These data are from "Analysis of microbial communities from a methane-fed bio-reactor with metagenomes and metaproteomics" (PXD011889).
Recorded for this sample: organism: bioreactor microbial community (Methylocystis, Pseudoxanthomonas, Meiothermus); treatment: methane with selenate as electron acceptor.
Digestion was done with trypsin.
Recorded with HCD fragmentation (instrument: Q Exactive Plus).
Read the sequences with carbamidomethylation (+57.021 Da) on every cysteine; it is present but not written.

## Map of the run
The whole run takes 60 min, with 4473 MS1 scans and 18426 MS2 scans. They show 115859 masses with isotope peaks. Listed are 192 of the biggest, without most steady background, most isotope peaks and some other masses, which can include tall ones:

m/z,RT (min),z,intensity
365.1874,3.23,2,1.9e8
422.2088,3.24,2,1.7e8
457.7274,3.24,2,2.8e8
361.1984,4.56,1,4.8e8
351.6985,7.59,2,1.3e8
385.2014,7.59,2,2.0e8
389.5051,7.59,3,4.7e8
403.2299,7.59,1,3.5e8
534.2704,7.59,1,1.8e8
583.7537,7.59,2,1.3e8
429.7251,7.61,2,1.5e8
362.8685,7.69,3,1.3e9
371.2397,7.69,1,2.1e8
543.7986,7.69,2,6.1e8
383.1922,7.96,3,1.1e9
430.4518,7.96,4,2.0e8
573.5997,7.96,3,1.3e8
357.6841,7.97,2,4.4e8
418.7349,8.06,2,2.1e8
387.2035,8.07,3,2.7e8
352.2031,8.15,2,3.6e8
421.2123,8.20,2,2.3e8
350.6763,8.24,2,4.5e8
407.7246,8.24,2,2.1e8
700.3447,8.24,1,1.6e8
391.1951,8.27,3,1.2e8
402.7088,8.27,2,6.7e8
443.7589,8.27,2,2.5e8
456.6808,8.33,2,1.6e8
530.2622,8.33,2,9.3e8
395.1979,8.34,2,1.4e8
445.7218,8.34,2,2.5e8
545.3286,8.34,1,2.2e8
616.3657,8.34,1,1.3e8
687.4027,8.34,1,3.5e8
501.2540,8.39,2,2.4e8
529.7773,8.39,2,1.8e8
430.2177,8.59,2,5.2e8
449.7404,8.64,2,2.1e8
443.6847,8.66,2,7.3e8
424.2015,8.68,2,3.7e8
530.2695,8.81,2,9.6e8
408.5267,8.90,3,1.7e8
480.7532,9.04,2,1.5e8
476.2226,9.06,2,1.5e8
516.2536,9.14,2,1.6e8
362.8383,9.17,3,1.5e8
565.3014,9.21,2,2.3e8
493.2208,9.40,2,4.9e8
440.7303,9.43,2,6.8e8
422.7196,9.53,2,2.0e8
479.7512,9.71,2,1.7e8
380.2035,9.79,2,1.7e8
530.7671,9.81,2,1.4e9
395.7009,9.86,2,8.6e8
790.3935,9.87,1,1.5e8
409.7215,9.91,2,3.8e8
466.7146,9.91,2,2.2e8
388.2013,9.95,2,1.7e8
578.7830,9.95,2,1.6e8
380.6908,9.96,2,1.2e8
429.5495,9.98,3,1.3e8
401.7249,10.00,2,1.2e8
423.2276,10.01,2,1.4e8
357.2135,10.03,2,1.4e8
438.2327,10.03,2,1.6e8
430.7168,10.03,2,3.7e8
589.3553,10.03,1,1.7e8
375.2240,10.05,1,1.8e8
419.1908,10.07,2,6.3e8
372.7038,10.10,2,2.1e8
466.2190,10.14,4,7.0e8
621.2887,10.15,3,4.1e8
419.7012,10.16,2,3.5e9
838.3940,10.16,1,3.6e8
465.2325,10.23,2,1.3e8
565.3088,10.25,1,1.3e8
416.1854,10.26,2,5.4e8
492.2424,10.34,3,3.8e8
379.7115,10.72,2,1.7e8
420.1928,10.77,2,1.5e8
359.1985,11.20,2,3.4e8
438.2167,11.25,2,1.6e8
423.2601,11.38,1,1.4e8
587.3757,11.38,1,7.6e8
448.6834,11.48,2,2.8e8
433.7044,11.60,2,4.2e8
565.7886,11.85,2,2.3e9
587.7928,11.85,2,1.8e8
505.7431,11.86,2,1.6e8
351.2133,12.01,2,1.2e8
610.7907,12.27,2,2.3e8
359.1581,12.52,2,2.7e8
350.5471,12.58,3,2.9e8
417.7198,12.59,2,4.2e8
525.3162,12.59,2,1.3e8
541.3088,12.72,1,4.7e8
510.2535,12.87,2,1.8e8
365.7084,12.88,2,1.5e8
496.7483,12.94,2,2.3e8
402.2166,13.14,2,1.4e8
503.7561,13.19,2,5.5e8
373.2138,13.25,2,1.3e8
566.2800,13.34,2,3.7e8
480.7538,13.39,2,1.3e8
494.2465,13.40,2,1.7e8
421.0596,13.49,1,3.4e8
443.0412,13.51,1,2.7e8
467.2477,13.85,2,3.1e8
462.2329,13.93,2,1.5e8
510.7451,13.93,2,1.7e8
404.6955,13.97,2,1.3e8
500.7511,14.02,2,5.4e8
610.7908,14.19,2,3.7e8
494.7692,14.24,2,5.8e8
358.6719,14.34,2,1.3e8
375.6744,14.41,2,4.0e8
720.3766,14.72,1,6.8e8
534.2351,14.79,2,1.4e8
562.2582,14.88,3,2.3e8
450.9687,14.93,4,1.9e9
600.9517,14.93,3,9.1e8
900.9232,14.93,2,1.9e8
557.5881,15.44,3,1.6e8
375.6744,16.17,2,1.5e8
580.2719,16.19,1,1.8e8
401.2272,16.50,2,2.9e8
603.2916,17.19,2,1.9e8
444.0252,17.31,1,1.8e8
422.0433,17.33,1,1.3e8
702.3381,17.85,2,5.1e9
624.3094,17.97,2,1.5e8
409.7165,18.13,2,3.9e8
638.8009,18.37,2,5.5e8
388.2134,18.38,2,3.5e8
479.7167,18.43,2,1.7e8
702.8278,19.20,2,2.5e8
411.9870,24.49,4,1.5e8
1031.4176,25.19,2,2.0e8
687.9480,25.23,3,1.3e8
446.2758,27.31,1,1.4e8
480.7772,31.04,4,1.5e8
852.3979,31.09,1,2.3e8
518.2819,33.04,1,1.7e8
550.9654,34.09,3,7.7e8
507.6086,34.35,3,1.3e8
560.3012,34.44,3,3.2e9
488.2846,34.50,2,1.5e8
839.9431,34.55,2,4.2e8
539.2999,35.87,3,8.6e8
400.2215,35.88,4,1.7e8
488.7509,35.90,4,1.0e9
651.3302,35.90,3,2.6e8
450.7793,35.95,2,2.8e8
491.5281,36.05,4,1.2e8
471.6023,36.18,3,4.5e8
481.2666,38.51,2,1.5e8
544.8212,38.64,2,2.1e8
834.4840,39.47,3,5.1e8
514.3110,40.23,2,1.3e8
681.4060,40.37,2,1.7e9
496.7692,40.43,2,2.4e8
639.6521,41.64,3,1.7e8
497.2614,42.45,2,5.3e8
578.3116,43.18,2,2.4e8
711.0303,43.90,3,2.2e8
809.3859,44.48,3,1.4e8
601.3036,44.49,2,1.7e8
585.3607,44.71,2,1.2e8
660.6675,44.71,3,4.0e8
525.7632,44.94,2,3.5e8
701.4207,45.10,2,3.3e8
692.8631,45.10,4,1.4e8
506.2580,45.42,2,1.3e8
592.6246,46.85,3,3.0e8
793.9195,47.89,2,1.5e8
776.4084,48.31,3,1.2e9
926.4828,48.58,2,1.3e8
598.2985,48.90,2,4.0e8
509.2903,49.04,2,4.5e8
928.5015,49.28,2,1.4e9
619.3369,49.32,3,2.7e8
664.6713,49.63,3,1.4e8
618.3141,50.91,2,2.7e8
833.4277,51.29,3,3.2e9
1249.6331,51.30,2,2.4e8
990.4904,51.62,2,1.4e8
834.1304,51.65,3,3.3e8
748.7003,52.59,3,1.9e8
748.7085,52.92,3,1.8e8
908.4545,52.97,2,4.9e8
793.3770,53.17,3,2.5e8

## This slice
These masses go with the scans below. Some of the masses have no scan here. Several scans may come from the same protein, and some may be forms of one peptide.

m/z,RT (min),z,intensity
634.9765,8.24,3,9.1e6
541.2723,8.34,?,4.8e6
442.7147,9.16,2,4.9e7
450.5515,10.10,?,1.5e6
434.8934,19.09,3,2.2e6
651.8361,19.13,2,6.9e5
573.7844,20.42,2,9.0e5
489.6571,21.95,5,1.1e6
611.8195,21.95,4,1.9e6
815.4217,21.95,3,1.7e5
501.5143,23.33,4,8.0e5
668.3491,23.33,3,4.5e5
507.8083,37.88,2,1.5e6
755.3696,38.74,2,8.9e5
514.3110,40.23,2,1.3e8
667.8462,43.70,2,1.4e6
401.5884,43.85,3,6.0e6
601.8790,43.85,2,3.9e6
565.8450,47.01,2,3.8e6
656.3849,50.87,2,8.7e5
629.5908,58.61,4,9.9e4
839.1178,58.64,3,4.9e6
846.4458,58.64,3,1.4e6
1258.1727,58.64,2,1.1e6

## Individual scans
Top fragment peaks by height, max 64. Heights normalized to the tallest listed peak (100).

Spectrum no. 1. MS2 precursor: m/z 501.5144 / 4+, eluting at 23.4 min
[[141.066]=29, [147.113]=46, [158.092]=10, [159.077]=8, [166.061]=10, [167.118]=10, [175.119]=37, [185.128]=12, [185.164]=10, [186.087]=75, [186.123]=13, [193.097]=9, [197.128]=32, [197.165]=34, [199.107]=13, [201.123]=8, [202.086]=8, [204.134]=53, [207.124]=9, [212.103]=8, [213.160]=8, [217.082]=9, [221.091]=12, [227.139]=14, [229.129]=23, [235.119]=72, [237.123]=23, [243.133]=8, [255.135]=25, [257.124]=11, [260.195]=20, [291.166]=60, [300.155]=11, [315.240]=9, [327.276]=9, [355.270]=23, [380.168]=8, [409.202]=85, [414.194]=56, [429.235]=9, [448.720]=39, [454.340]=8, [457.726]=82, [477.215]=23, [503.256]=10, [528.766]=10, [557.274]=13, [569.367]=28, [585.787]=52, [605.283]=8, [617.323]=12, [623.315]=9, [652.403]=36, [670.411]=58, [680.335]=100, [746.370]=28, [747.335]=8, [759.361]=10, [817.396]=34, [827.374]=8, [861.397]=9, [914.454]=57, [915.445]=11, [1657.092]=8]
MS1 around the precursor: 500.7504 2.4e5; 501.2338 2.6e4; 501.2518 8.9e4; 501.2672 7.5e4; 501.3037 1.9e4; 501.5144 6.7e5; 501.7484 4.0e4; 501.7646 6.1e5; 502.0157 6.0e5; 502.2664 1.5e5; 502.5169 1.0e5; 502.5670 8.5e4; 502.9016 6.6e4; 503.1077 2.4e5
What each peak is: 147.113: y1 | 204.134: y2 | 291.166: y3 | 623.315: y7 | 680.335: y8 | 817.396: y9 | 409.202: y9(2+) | 914.454: y10 | 457.726: y10(2+) | 528.766: y12(2+) | 557.274: y13(2+) | 585.787: y14(2+) | 355.270: b3 | 454.340: b4 | 569.367: b5 | 670.411: b6 | 186.123: y2-H2O | 448.720: y10-H2O(2+) | 652.403: b6-H2O | 327.276: a3 | 185.164: int IV-CO | 186.087: int GGA | 193.097: int YG-CO | 207.124: int PH-CO | 213.160: int IV | 217.082: int DT | 221.091: int YG | 235.119: int PH | 257.124: int GGAA | 429.235: int IVDT
Best match: KIIVDTYGGAAPHGGGAFSGK (confident, 99%)

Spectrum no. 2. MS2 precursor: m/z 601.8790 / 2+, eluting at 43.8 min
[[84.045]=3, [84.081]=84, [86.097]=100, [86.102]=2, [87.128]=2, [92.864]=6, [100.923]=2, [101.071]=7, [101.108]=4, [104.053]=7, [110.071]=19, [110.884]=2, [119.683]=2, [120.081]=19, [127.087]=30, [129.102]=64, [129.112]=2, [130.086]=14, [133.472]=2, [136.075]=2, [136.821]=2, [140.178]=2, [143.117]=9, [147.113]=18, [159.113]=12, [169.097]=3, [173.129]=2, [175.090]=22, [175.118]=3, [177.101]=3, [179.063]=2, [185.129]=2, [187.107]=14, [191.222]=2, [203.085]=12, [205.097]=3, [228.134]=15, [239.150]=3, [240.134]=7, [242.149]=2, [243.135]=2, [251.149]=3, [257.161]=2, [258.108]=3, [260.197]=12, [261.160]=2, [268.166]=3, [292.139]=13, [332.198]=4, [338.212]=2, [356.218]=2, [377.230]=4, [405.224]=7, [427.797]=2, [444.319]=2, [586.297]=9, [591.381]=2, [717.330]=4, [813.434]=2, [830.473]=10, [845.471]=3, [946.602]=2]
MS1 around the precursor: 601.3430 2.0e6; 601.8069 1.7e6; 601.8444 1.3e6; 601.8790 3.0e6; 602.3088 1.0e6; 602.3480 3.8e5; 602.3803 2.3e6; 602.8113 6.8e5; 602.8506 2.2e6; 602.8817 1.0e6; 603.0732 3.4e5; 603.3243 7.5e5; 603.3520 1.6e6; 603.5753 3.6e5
What each peak is: 147.113: y1 | 260.197: y2 | 444.319: y4 | 591.381: y5 | 946.602: y8 | 257.161: b2 | 830.473: b7 | 129.102: y1-H2O | 130.086: y1-NH3 | 239.150: b2-H2O | 240.134: b2-NH3 | 101.108: a1 | 332.198: int LFA | 356.218: int ELL | 84.045: imm. E-H2O | 84.081: imm. K-NH3 | 86.097: imm. L/I | 101.071: imm. Q | 120.081: imm. F
Best match: KQELLFAILK (confident, 99%)

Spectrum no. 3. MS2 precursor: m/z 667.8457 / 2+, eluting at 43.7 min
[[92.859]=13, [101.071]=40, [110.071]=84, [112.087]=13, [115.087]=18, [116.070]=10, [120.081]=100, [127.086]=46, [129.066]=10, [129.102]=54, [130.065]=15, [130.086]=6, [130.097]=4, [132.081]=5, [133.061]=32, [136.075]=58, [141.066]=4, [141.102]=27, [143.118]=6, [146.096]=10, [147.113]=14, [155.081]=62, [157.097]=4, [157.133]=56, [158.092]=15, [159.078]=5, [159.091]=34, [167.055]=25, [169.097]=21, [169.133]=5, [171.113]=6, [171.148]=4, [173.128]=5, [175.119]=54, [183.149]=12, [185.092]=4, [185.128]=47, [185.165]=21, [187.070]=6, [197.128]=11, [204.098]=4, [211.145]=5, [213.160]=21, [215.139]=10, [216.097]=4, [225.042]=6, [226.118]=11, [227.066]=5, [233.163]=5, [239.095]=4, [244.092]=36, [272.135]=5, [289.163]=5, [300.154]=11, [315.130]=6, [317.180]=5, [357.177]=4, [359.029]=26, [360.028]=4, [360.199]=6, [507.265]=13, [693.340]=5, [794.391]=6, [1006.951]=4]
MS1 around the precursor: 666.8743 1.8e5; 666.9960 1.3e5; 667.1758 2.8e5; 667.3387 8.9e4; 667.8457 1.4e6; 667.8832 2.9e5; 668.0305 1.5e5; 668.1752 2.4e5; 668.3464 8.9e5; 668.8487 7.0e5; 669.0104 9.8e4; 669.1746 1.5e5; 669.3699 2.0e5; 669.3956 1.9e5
What each peak is: 175.119: y1 | 289.163: y2 | 360.199: y3 | 507.265: y4 | 693.340: y5 | 794.391: y6 | 185.128: b2 | 300.154: b3 | 158.092: y1-NH3 | 272.135: y2-NH3 | 157.133: a2 | 315.130: int ADQ | 357.177: int DQL | 101.071: imm. Q | 112.087: imm. R-NH3 | 120.081: imm. F | 159.091: imm. W
Best match: LADQLTWFANR (probable, 95%)

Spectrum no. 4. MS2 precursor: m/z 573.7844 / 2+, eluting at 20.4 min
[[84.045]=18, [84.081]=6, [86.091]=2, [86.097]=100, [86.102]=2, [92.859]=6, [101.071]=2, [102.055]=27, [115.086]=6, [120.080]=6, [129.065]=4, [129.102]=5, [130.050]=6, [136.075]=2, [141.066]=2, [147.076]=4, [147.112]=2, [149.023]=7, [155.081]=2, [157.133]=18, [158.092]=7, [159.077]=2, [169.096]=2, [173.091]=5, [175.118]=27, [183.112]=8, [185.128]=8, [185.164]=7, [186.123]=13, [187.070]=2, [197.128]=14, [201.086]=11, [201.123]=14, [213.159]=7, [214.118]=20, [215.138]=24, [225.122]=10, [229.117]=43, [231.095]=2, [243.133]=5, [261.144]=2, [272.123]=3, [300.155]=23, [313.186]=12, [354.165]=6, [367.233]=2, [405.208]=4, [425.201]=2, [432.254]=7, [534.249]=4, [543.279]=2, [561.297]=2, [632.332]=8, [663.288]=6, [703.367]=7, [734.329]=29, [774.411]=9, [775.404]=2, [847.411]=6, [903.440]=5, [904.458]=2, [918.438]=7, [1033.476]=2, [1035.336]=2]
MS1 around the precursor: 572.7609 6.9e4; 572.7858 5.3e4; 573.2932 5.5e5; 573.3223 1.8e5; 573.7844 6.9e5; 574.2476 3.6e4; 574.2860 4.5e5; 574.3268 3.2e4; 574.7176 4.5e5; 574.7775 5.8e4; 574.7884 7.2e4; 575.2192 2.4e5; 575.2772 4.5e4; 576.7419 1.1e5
What each peak is: 175.118: y1 | 405.208: y3 | 534.249: y4 | 663.288: y5 | 734.329: y6 | 847.411: y7 | 1033.476: y9 | 229.117: b2 | 300.155: b3 | 158.092: y1-NH3 | 201.123: a2 | 157.133: int AI-CO | 159.077: int DA-CO | 173.091: int AE-CO | 185.128: int AI | 187.070: int DA | 201.086: int AE | 231.095: int ET | 84.045: imm. E-H2O | 86.097: imm. L/I | 102.055: imm. E
Best match: LDAIAEETER (confident, 99%)

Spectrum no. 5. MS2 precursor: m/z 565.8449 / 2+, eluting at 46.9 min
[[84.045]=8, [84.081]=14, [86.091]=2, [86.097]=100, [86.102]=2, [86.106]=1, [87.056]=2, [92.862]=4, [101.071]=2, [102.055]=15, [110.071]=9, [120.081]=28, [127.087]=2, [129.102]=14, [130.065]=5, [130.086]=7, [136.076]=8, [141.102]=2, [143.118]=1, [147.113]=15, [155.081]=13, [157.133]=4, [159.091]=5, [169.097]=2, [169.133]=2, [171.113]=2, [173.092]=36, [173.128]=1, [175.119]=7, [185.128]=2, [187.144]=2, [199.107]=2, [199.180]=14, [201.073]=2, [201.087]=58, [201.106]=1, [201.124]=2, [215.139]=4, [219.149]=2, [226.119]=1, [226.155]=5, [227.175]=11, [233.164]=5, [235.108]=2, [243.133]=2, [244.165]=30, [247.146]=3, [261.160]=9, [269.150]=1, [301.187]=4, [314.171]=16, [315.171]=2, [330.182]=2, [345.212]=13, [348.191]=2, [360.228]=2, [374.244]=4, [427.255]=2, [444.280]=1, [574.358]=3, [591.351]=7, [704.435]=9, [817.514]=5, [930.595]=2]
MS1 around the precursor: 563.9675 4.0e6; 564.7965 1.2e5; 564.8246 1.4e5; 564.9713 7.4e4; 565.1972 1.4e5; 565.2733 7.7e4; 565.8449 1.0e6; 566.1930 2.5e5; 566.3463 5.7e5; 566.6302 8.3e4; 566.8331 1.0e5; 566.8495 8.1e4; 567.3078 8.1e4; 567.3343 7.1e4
What each peak is: 147.113: y1 | 244.165: y2 | 345.212: y3 | 444.280: y4 | 591.351: y5 | 704.435: y6 | 817.514: y7 | 930.595: y8 | 201.087: b2 | 314.171: b3 | 427.255: b4 | 129.102: y1-H2O | 130.086: y1-NH3 | 226.155: y2-H2O | 173.092: a2 | 171.113: int TP-CO | 173.128: int VT-CO | 199.107: int TP | 199.180: int LL-CO | 201.124: int VT | 215.139: int EL-CO | 219.149: int FV-CO | 227.175: int LL | 233.164: int IF-CO | 243.133: int EL | 247.146: int FV | 261.160: int IF | 330.182: int FVT-H2O | 348.191: int FVT | 360.228: int IFV | 374.244: int LIF | 84.045: imm. E-H2O | 84.081: imm. K-NH3 | 86.097: imm. L/I | 102.055: imm. E | 120.081: imm. F
Best match: AELLIFVTPK (confident, 99%)

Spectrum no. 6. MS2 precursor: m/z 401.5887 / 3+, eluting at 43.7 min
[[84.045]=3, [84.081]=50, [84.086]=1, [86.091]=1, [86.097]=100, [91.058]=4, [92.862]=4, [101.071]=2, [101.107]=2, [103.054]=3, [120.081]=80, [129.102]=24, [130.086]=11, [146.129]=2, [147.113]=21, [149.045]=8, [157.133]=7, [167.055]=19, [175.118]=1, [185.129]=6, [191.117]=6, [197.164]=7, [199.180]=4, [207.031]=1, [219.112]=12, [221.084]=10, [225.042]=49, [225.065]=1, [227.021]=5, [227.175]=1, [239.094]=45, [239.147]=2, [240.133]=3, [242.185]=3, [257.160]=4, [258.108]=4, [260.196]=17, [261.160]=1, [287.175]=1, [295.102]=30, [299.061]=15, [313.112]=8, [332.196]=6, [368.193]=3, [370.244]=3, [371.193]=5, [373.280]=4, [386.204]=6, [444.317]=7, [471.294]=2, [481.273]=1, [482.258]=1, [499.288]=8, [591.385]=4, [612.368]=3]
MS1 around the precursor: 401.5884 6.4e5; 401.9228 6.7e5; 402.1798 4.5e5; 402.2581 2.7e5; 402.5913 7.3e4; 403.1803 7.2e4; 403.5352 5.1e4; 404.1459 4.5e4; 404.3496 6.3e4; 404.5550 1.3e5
The same neutral mass as scan 2, in a different charge state and at about the same time. Shared peaks include that scan's b2, y1, y2, y4 and y5.
What each peak is: 147.113: y1 | 260.196: y2 | 373.280: y3 | 444.317: y4 | 591.385: y5 | 257.160: b2 | 386.204: b3 | 499.288: b4 | 612.368: b5 | 129.102: y1-H2O | 130.086: y1-NH3 | 242.185: y2-H2O | 239.147: b2-H2O | 240.133: b2-NH3 | 120.081: b2-H2O(2+) | 368.193: b3-H2O | 481.273: b4-H2O | 482.258: b4-NH3 | 101.107: a1 | 471.294: a4 | 157.133: int AI-CO | 185.129: int AI | 191.117: int FA-CO | 199.180: int LL-CO | 219.112: int FA | 227.175: int LL | 258.108: int QE | 261.160: int LF | 332.196: int LFA | 371.193: int QEL | 84.045: imm. E-H2O | 84.081: imm. K-NH3 | 86.097: imm. L/I | 101.071: imm. Q
Best match: KQELLFAILK (confident, 99%)

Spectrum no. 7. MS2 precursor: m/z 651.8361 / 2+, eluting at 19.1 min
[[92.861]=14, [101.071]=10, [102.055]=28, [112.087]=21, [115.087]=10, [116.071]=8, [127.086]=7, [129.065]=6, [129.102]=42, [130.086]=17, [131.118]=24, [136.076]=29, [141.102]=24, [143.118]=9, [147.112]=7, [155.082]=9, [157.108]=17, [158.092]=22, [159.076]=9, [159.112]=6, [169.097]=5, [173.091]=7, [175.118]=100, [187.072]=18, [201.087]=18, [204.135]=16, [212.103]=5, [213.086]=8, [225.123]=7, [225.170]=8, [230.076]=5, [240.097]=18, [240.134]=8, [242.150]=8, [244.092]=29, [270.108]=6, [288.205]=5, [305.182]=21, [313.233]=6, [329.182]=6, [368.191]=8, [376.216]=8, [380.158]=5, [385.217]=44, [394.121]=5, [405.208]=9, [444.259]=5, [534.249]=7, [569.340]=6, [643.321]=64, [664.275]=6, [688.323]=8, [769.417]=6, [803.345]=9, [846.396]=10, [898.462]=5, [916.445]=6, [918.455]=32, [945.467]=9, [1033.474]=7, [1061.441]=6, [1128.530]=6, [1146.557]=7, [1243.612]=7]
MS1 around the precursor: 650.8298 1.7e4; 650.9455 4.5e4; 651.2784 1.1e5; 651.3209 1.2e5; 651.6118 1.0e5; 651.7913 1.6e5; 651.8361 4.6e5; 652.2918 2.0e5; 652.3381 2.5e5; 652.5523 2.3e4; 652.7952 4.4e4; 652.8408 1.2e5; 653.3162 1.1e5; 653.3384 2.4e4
Compared with scan 4, the neutral mass is about 156.10 Da heavier. Shared peaks include that scan's y1, y3, y4 and y9. Shifted by that mass: scan 4's b2 to 385.217 (b3 here).
What each peak is: 175.118: y1 | 405.208: y3 | 534.249: y4 | 918.455: y8 | 1033.474: y9 | 1146.557: y10 | 385.217: b3 | 569.340: b5 | 769.417: b7 | 898.462: b8 | 157.108: y1-H2O | 158.092: y1-NH3 | 368.191: b3-NH3 | 643.321: p-NH3(2+) | 102.055: imm. E | 112.087: imm. R-NH3
Best match: RLDAIAEETER (confident, 99%)

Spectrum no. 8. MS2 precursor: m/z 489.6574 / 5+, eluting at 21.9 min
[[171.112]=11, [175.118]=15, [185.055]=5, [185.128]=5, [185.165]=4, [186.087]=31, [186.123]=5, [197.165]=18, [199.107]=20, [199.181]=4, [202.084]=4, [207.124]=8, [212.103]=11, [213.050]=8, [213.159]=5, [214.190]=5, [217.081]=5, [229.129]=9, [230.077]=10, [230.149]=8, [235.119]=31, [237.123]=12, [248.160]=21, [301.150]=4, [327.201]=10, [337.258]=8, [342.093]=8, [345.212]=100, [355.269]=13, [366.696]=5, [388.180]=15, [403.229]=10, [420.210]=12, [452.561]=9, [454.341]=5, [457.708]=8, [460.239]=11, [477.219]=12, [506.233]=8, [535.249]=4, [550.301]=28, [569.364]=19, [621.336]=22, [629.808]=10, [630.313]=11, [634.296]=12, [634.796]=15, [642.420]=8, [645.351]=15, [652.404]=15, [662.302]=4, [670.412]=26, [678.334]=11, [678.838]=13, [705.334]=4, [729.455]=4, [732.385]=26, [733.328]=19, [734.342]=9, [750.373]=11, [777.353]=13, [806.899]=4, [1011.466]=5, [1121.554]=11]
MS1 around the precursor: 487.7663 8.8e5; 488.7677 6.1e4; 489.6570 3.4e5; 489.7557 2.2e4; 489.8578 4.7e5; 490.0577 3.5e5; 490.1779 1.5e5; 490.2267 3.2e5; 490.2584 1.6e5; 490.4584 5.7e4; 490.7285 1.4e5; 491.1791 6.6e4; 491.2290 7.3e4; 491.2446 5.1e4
Against scan 1, the neutral mass is about 441.22 Da heavier. The peaks in common include that scan's b3, b4, b5 and b6. Shifted by that mass, divided by the ion's charge: that scan's y2 to 645.351 (y6 here), y3 to 732.385 (y7 here), y8 to 1121.554 (y12 here), y9(2+) to 629.808 (y13(2+) here), y10(2+) to 678.334 (y14(2+) here).
What each peak is: 248.160: y2 | 345.212: y3 | 460.239: y4 | 645.351: y6 | 732.385: y7 | 366.696: y7(2+) | 1121.554: y12 | 629.808: y13(2+) | 420.210: y13(3+) | 678.334: y14(2+) | 452.561: y14(3+) | 355.269: b3 | 454.341: b4 | 569.364: b5 | 670.412: b6 | 230.149: y2-H2O | 327.201: y3-H2O | 337.258: b3-H2O | 652.404: b6-H2O | 214.190: a2 | 642.420: a6 | 171.112: int PT-CO | 185.165: int IV-CO | 186.087: int GGA | 186.123: int GK | 199.107: int PT | 207.124: int PH-CO | 213.159: int IV | 217.081: int DT | 235.119: int PH | 301.150: int GKD | 388.180: int SGKD | 477.219: int PHGGGA | 630.313: y13(2+) iso1 | 678.838: y14(2+) iso1
Best match: KIIVDTYGGAAPHGGGAFSGKDPTK (confident, 99%)

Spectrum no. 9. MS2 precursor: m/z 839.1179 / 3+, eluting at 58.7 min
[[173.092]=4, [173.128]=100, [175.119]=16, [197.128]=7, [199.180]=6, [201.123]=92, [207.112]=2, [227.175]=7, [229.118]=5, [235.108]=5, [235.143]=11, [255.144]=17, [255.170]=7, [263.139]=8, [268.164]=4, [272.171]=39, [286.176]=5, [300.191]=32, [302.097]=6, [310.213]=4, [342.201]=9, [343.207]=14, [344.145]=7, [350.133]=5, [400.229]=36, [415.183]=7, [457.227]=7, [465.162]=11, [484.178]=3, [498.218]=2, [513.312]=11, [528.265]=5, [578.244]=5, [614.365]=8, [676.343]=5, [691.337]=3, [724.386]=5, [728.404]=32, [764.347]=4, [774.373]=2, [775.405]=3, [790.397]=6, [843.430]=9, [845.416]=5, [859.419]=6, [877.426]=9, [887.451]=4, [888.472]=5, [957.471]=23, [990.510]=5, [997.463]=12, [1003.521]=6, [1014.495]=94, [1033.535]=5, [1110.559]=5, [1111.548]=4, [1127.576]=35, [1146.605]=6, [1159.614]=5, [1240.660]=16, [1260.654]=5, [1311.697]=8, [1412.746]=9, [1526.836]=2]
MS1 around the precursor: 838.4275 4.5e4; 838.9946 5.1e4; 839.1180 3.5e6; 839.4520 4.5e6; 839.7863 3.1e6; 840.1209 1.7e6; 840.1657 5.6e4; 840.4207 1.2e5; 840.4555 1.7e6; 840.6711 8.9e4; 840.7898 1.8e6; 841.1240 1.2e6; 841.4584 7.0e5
What each peak is: 175.119: y1 | 272.171: y2 | 343.207: y3 | 400.229: y4 | 513.312: y5 | 614.365: y6 | 728.404: y7 | 843.430: y8 | 957.471: y9 | 1014.495: y10 | 1127.576: y11 | 1240.660: y12 | 1311.697: y13 | 1412.746: y14 | 201.123: b2 | 300.191: b3 | 764.347: b7 | 877.426: b8 | 990.510: b9 | 255.144: y2-NH3 | 997.463: y10-NH3 | 1110.559: y11-NH3 | 859.419: b8-H2O | 173.128: a2 | 173.092: int TA | 199.180: int LL-CO | 207.112: int YA-CO | 227.175: int LL | 229.118: int DL | 235.108: int YA | 235.143: int VY-CO | 263.139: int VY | 268.164: int LTA-H2O | 286.176: int LTA | 302.097: int ADD | 342.201: int DLL | 344.145: int DDL | 350.133: int YAD | 415.183: int ADDL | 457.227: int DDLL | 465.162: int YADD
Best match: SLVYADDLLLTALIGNDNTIGAPR (confident, 99%)

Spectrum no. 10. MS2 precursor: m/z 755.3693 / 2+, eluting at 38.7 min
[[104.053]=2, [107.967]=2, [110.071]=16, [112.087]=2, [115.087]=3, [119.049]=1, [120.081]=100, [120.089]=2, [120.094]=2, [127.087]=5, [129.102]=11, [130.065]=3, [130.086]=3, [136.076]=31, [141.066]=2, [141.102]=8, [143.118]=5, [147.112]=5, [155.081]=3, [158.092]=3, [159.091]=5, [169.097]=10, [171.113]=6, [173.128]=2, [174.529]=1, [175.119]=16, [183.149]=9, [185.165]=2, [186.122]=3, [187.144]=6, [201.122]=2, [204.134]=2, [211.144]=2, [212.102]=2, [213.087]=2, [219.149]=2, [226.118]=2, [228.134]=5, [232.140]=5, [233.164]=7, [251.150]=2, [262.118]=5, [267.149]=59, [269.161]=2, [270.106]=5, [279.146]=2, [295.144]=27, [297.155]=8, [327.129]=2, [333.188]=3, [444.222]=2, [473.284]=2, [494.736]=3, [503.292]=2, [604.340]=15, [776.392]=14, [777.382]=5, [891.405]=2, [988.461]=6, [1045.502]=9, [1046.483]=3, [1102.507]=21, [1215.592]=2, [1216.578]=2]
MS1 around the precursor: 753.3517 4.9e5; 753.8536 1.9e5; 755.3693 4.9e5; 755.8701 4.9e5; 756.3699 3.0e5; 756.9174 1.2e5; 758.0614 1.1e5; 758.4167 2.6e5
What each peak is: nothing assigned
Best match: no reliable match

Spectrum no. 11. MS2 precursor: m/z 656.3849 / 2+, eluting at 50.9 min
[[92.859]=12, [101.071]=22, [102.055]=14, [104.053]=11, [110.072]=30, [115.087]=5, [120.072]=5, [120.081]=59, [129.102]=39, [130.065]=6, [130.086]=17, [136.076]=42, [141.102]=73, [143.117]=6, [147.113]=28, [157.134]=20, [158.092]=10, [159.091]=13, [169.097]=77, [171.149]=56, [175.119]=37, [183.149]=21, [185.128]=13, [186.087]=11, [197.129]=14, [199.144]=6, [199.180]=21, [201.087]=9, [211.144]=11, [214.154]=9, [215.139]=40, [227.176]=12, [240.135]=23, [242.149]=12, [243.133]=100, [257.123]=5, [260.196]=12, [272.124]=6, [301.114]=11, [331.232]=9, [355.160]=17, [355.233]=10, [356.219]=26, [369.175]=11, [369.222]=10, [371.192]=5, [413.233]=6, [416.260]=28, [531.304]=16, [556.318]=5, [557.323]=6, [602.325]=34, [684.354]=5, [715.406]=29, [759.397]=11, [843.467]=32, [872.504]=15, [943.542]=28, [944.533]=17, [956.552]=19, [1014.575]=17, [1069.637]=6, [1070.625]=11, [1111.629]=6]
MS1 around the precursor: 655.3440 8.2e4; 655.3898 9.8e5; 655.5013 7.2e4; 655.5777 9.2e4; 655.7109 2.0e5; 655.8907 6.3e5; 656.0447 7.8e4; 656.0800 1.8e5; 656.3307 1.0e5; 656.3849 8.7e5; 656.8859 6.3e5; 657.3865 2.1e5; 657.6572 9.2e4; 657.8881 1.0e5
What each peak is: 175.119: y1 | 416.260: y4 | 602.325: y6 | 715.406: y7 | 843.467: y8 | 956.552: y9 | 1069.637: y10 | 243.133: b2 | 356.219: b3 | 158.092: y1-NH3 | 413.233: y8-H2O(2+) | 215.139: a2 | 242.149: int AVA | 355.233: int ILQ | 371.192: int IADA | 101.071: imm. Q | 102.055: imm. E
Best match: LEILQIADAVAR (confident, 99%)

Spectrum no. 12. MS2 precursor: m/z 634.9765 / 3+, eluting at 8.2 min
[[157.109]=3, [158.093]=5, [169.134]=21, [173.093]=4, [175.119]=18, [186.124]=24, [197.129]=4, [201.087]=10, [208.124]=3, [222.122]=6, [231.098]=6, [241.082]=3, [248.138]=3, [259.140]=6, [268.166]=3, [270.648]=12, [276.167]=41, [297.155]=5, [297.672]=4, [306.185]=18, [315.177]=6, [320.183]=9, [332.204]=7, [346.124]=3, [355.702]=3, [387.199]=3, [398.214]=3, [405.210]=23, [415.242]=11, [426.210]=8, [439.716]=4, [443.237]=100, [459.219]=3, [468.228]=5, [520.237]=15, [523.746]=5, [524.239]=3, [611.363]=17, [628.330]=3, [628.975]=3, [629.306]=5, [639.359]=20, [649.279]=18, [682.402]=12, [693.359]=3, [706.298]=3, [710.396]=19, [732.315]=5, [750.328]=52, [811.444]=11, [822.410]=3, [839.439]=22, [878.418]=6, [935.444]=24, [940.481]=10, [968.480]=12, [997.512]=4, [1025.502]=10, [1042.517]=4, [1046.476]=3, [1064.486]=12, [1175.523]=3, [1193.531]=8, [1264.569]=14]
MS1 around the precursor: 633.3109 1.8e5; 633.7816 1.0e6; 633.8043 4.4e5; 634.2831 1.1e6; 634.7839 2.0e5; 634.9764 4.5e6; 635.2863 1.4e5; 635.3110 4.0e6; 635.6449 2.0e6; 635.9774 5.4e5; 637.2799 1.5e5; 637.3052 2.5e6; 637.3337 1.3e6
What each peak is: 175.119: y1 | 276.167: y2 | 405.210: y3 | 520.237: y4 | 649.279: y5 | 750.328: y6 | 878.418: y7 | 439.716: y7(2+) | 935.444: y8 | 468.228: y8(2+) | 1064.486: y9 | 1193.531: y10 | 1264.569: y11 | 639.359: b6 | 320.183: b6(2+) | 710.396: b7 | 355.702: b7(2+) | 839.439: b8 | 968.480: b9 | 1025.502: b10 | 157.109: y1-H2O | 158.093: y1-NH3 | 259.140: y2-NH3 | 387.199: y3-H2O | 732.315: y6-H2O | 459.219: y8-H2O(2+) | 1046.476: y9-H2O | 523.746: y9-H2O(2+) | 524.239: y9-NH3(2+) | 1175.523: y10-H2O | 822.410: b8-NH3 | 611.363: a6 | 682.402: a7 | 811.444: a8 | 940.481: a9 | 997.512: a10 | 628.975: p-H2O(3+) | 629.306: p-NH3(3+) | 173.093: int AE-CO | 186.124: int GK | 201.087: int AE | 231.098: int TE | 346.124: int TED
Best match: RAGQP[Oxidation]LAEEGKTEDETR (likely, 70%)

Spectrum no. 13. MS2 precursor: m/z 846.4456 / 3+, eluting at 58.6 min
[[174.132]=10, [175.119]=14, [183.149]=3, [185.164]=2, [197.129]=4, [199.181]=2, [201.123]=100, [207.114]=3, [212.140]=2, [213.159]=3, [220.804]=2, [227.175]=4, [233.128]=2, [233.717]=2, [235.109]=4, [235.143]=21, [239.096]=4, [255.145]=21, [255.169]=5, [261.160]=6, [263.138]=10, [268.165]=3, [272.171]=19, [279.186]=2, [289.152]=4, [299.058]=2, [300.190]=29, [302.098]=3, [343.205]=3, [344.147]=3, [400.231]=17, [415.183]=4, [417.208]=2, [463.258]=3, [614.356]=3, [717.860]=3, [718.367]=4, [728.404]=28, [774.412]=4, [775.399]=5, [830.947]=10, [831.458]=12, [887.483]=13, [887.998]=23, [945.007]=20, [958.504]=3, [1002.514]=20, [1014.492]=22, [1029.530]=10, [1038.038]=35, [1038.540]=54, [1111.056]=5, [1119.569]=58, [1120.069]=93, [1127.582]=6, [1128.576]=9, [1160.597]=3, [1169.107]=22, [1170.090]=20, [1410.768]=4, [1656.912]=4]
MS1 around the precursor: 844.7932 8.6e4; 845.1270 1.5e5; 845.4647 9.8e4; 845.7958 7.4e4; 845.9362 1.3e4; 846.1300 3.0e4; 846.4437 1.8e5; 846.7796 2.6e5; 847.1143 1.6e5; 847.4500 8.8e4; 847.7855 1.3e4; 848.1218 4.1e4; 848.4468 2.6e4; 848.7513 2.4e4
What each peak is: nothing assigned
Best match: no confident match

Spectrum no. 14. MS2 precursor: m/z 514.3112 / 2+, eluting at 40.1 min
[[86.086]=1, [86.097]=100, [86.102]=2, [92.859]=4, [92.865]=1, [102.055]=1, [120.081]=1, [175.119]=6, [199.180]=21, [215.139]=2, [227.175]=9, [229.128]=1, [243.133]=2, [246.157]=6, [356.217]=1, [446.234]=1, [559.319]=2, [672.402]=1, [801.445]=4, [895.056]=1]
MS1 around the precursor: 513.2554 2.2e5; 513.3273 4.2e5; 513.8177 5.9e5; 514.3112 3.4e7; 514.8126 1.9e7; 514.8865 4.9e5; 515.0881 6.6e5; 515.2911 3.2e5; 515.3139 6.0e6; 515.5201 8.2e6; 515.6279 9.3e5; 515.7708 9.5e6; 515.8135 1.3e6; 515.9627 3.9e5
What each peak is: 175.119: y1 | 246.157: y2 | 446.234: y4 | 559.319: y5 | 672.402: y6 | 801.445: y7 | 227.175: b2 | 356.217: b3 | 229.128: y2-NH3 | 199.180: a2 | 215.139: int LE-CO | 243.133: int LE | 86.097: imm. L/I | 102.055: imm. E
Best match: ILELLAQ[Deamidated]AR (confident, 98%)

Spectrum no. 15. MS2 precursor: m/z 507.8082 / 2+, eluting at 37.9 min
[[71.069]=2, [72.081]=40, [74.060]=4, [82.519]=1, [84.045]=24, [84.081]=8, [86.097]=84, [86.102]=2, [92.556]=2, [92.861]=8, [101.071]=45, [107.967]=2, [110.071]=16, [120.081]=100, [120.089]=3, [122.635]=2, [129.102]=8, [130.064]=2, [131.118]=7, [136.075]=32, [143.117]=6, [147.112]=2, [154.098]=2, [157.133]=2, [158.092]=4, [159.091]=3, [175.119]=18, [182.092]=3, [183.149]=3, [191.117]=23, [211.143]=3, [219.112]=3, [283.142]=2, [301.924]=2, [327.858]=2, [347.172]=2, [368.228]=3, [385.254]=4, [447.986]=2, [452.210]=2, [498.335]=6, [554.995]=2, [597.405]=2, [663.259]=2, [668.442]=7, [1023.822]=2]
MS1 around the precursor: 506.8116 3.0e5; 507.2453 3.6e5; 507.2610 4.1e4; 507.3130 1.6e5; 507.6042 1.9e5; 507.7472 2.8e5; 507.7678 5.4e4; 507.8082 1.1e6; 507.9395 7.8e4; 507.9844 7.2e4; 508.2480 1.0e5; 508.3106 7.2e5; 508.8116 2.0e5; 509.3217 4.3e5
What each peak is: 175.119: y1 | 385.254: y3 | 498.335: y4 | 597.405: y5 | 668.442: y6 | 219.112: b2 | 347.172: b3 | 158.092: y1-NH3 | 368.228: y3-NH3 | 191.117: a2 | 183.149: int LP-CO | 211.143: int LP | 72.081: imm. V | 84.045: imm. Q-NH3 | 86.097: imm. L/I | 101.071: imm. Q | 120.081: imm. F
Best match: AFQAVLPLR (likely, 80%)

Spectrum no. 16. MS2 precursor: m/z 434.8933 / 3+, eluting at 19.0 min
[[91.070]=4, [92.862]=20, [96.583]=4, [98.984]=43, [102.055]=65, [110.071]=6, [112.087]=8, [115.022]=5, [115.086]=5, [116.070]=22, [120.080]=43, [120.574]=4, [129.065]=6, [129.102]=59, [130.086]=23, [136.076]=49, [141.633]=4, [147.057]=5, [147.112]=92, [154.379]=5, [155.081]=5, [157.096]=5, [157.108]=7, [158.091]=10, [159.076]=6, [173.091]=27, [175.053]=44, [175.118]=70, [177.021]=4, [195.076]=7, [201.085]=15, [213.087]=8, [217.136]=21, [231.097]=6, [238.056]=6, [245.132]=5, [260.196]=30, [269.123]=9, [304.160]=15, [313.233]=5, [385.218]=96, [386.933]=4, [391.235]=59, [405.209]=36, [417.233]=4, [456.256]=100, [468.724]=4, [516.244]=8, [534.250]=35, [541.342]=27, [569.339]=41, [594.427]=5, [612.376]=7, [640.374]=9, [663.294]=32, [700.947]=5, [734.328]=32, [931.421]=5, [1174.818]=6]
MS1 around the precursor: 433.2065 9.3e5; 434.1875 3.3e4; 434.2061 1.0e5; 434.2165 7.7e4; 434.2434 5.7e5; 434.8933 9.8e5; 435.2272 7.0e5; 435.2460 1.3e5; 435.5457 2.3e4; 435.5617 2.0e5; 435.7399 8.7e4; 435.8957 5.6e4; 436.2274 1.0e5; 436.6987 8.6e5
The same neutral mass as scan 7, in a different charge state and at about the same time. The peaks in common include that scan's b3, b5, y1, y3 and y4.
What each peak is: 175.118: y1 | 304.160: y2 | 405.209: y3 | 534.250: y4 | 663.294: y5 | 734.328: y6 | 385.218: b3 | 456.256: b4 | 569.339: b5 | 640.374: b6 | 157.108: y1-H2O | 158.091: y1-NH3 | 516.244: y4-H2O | 541.342: a5 | 102.055: imm. E | 112.087: imm. R-NH3
Best match: RLDAIAEETER (confident, 99%)

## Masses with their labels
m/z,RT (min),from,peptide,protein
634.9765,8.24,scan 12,RAGQP[Oxidation]LAEEGKTEDETR (uncertain),"tig, if the peptide is right"
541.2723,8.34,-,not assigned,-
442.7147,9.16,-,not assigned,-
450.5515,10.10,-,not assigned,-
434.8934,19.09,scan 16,RLDAIAEETER,DNA gyrase subunit B (A0A9W6GW22)
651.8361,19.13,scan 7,RLDAIAEETER,DNA gyrase subunit B (A0A9W6GW22)
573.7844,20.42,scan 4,LDAIAEETER,DNA gyrase subunit B (A0A9W6GW22)
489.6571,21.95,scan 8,KIIVDTYGGAAPHGGGAFSGKDPTK,Methionine adenosyltransferase (A0A9W6GTY3)
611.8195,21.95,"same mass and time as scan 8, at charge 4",KIIVDTYGGAAPHGGGAFSGKDPTK,Methionine adenosyltransferase (A0A9W6GTY3)
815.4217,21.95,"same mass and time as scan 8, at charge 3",KIIVDTYGGAAPHGGGAFSGKDPTK,Methionine adenosyltransferase (A0A9W6GTY3)
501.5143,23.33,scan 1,KIIVDTYGGAAPHGGGAFSGK,Methionine adenosyltransferase (A0A9W6GTY3)
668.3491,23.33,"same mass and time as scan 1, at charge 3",KIIVDTYGGAAPHGGGAFSGK,Methionine adenosyltransferase (A0A9W6GTY3)
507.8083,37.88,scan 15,AFQAVLPLR (uncertain),"DNA gyrase subunit B (A0A9W6GW22), if the peptide is right"
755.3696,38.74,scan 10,not assigned,-
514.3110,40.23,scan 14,ILELLAQ[Deamidated]AR,a variant or close relative of Methionine adenosyltransferase (A0A9W6GTY3)
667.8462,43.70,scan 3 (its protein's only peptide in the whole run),LADQLTWFANR,Pilus assembly protein PilZ (A0A9W6GVC3) (rests on one peptide)
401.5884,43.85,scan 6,KQELLFAILK,rho
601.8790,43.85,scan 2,KQELLFAILK,rho
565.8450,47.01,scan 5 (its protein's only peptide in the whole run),AELLIFVTPK,Type IV pilus secretin PilQ family protein (A0A7G9TCU1) (rests on one peptide)
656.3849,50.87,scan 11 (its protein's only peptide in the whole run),LEILQIADAVAR,nusA (rests on one peptide)
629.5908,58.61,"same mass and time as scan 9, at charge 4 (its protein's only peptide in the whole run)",SLVYADDLLLTALIGNDNTIGAPR,TonB-dependent receptor (A0ABX6EM50) (rests on one peptide)
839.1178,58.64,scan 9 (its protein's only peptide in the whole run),SLVYADDLLLTALIGNDNTIGAPR,TonB-dependent receptor (A0ABX6EM50) (rests on one peptide)
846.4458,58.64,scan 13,not assigned,-
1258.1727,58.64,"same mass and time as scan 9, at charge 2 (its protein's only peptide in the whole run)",SLVYADDLLLTALIGNDNTIGAPR,TonB-dependent receptor (A0ABX6EM50) (rests on one peptide)

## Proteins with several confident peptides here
- Scans 1, 8 and 14: 3 peptides of Methionine adenosyltransferase (metK_1, A0A9W6GTY3, Methylocystis echinoides) or of its close relatives.
- Scans 4, 7 and 16: 2 peptides of DNA gyrase subunit B (gyrB_2, A0A9W6GW22, Methylocystis echinoides). These scans cover residues 649-659 of its 812 residues. Scan 15 may belong here too.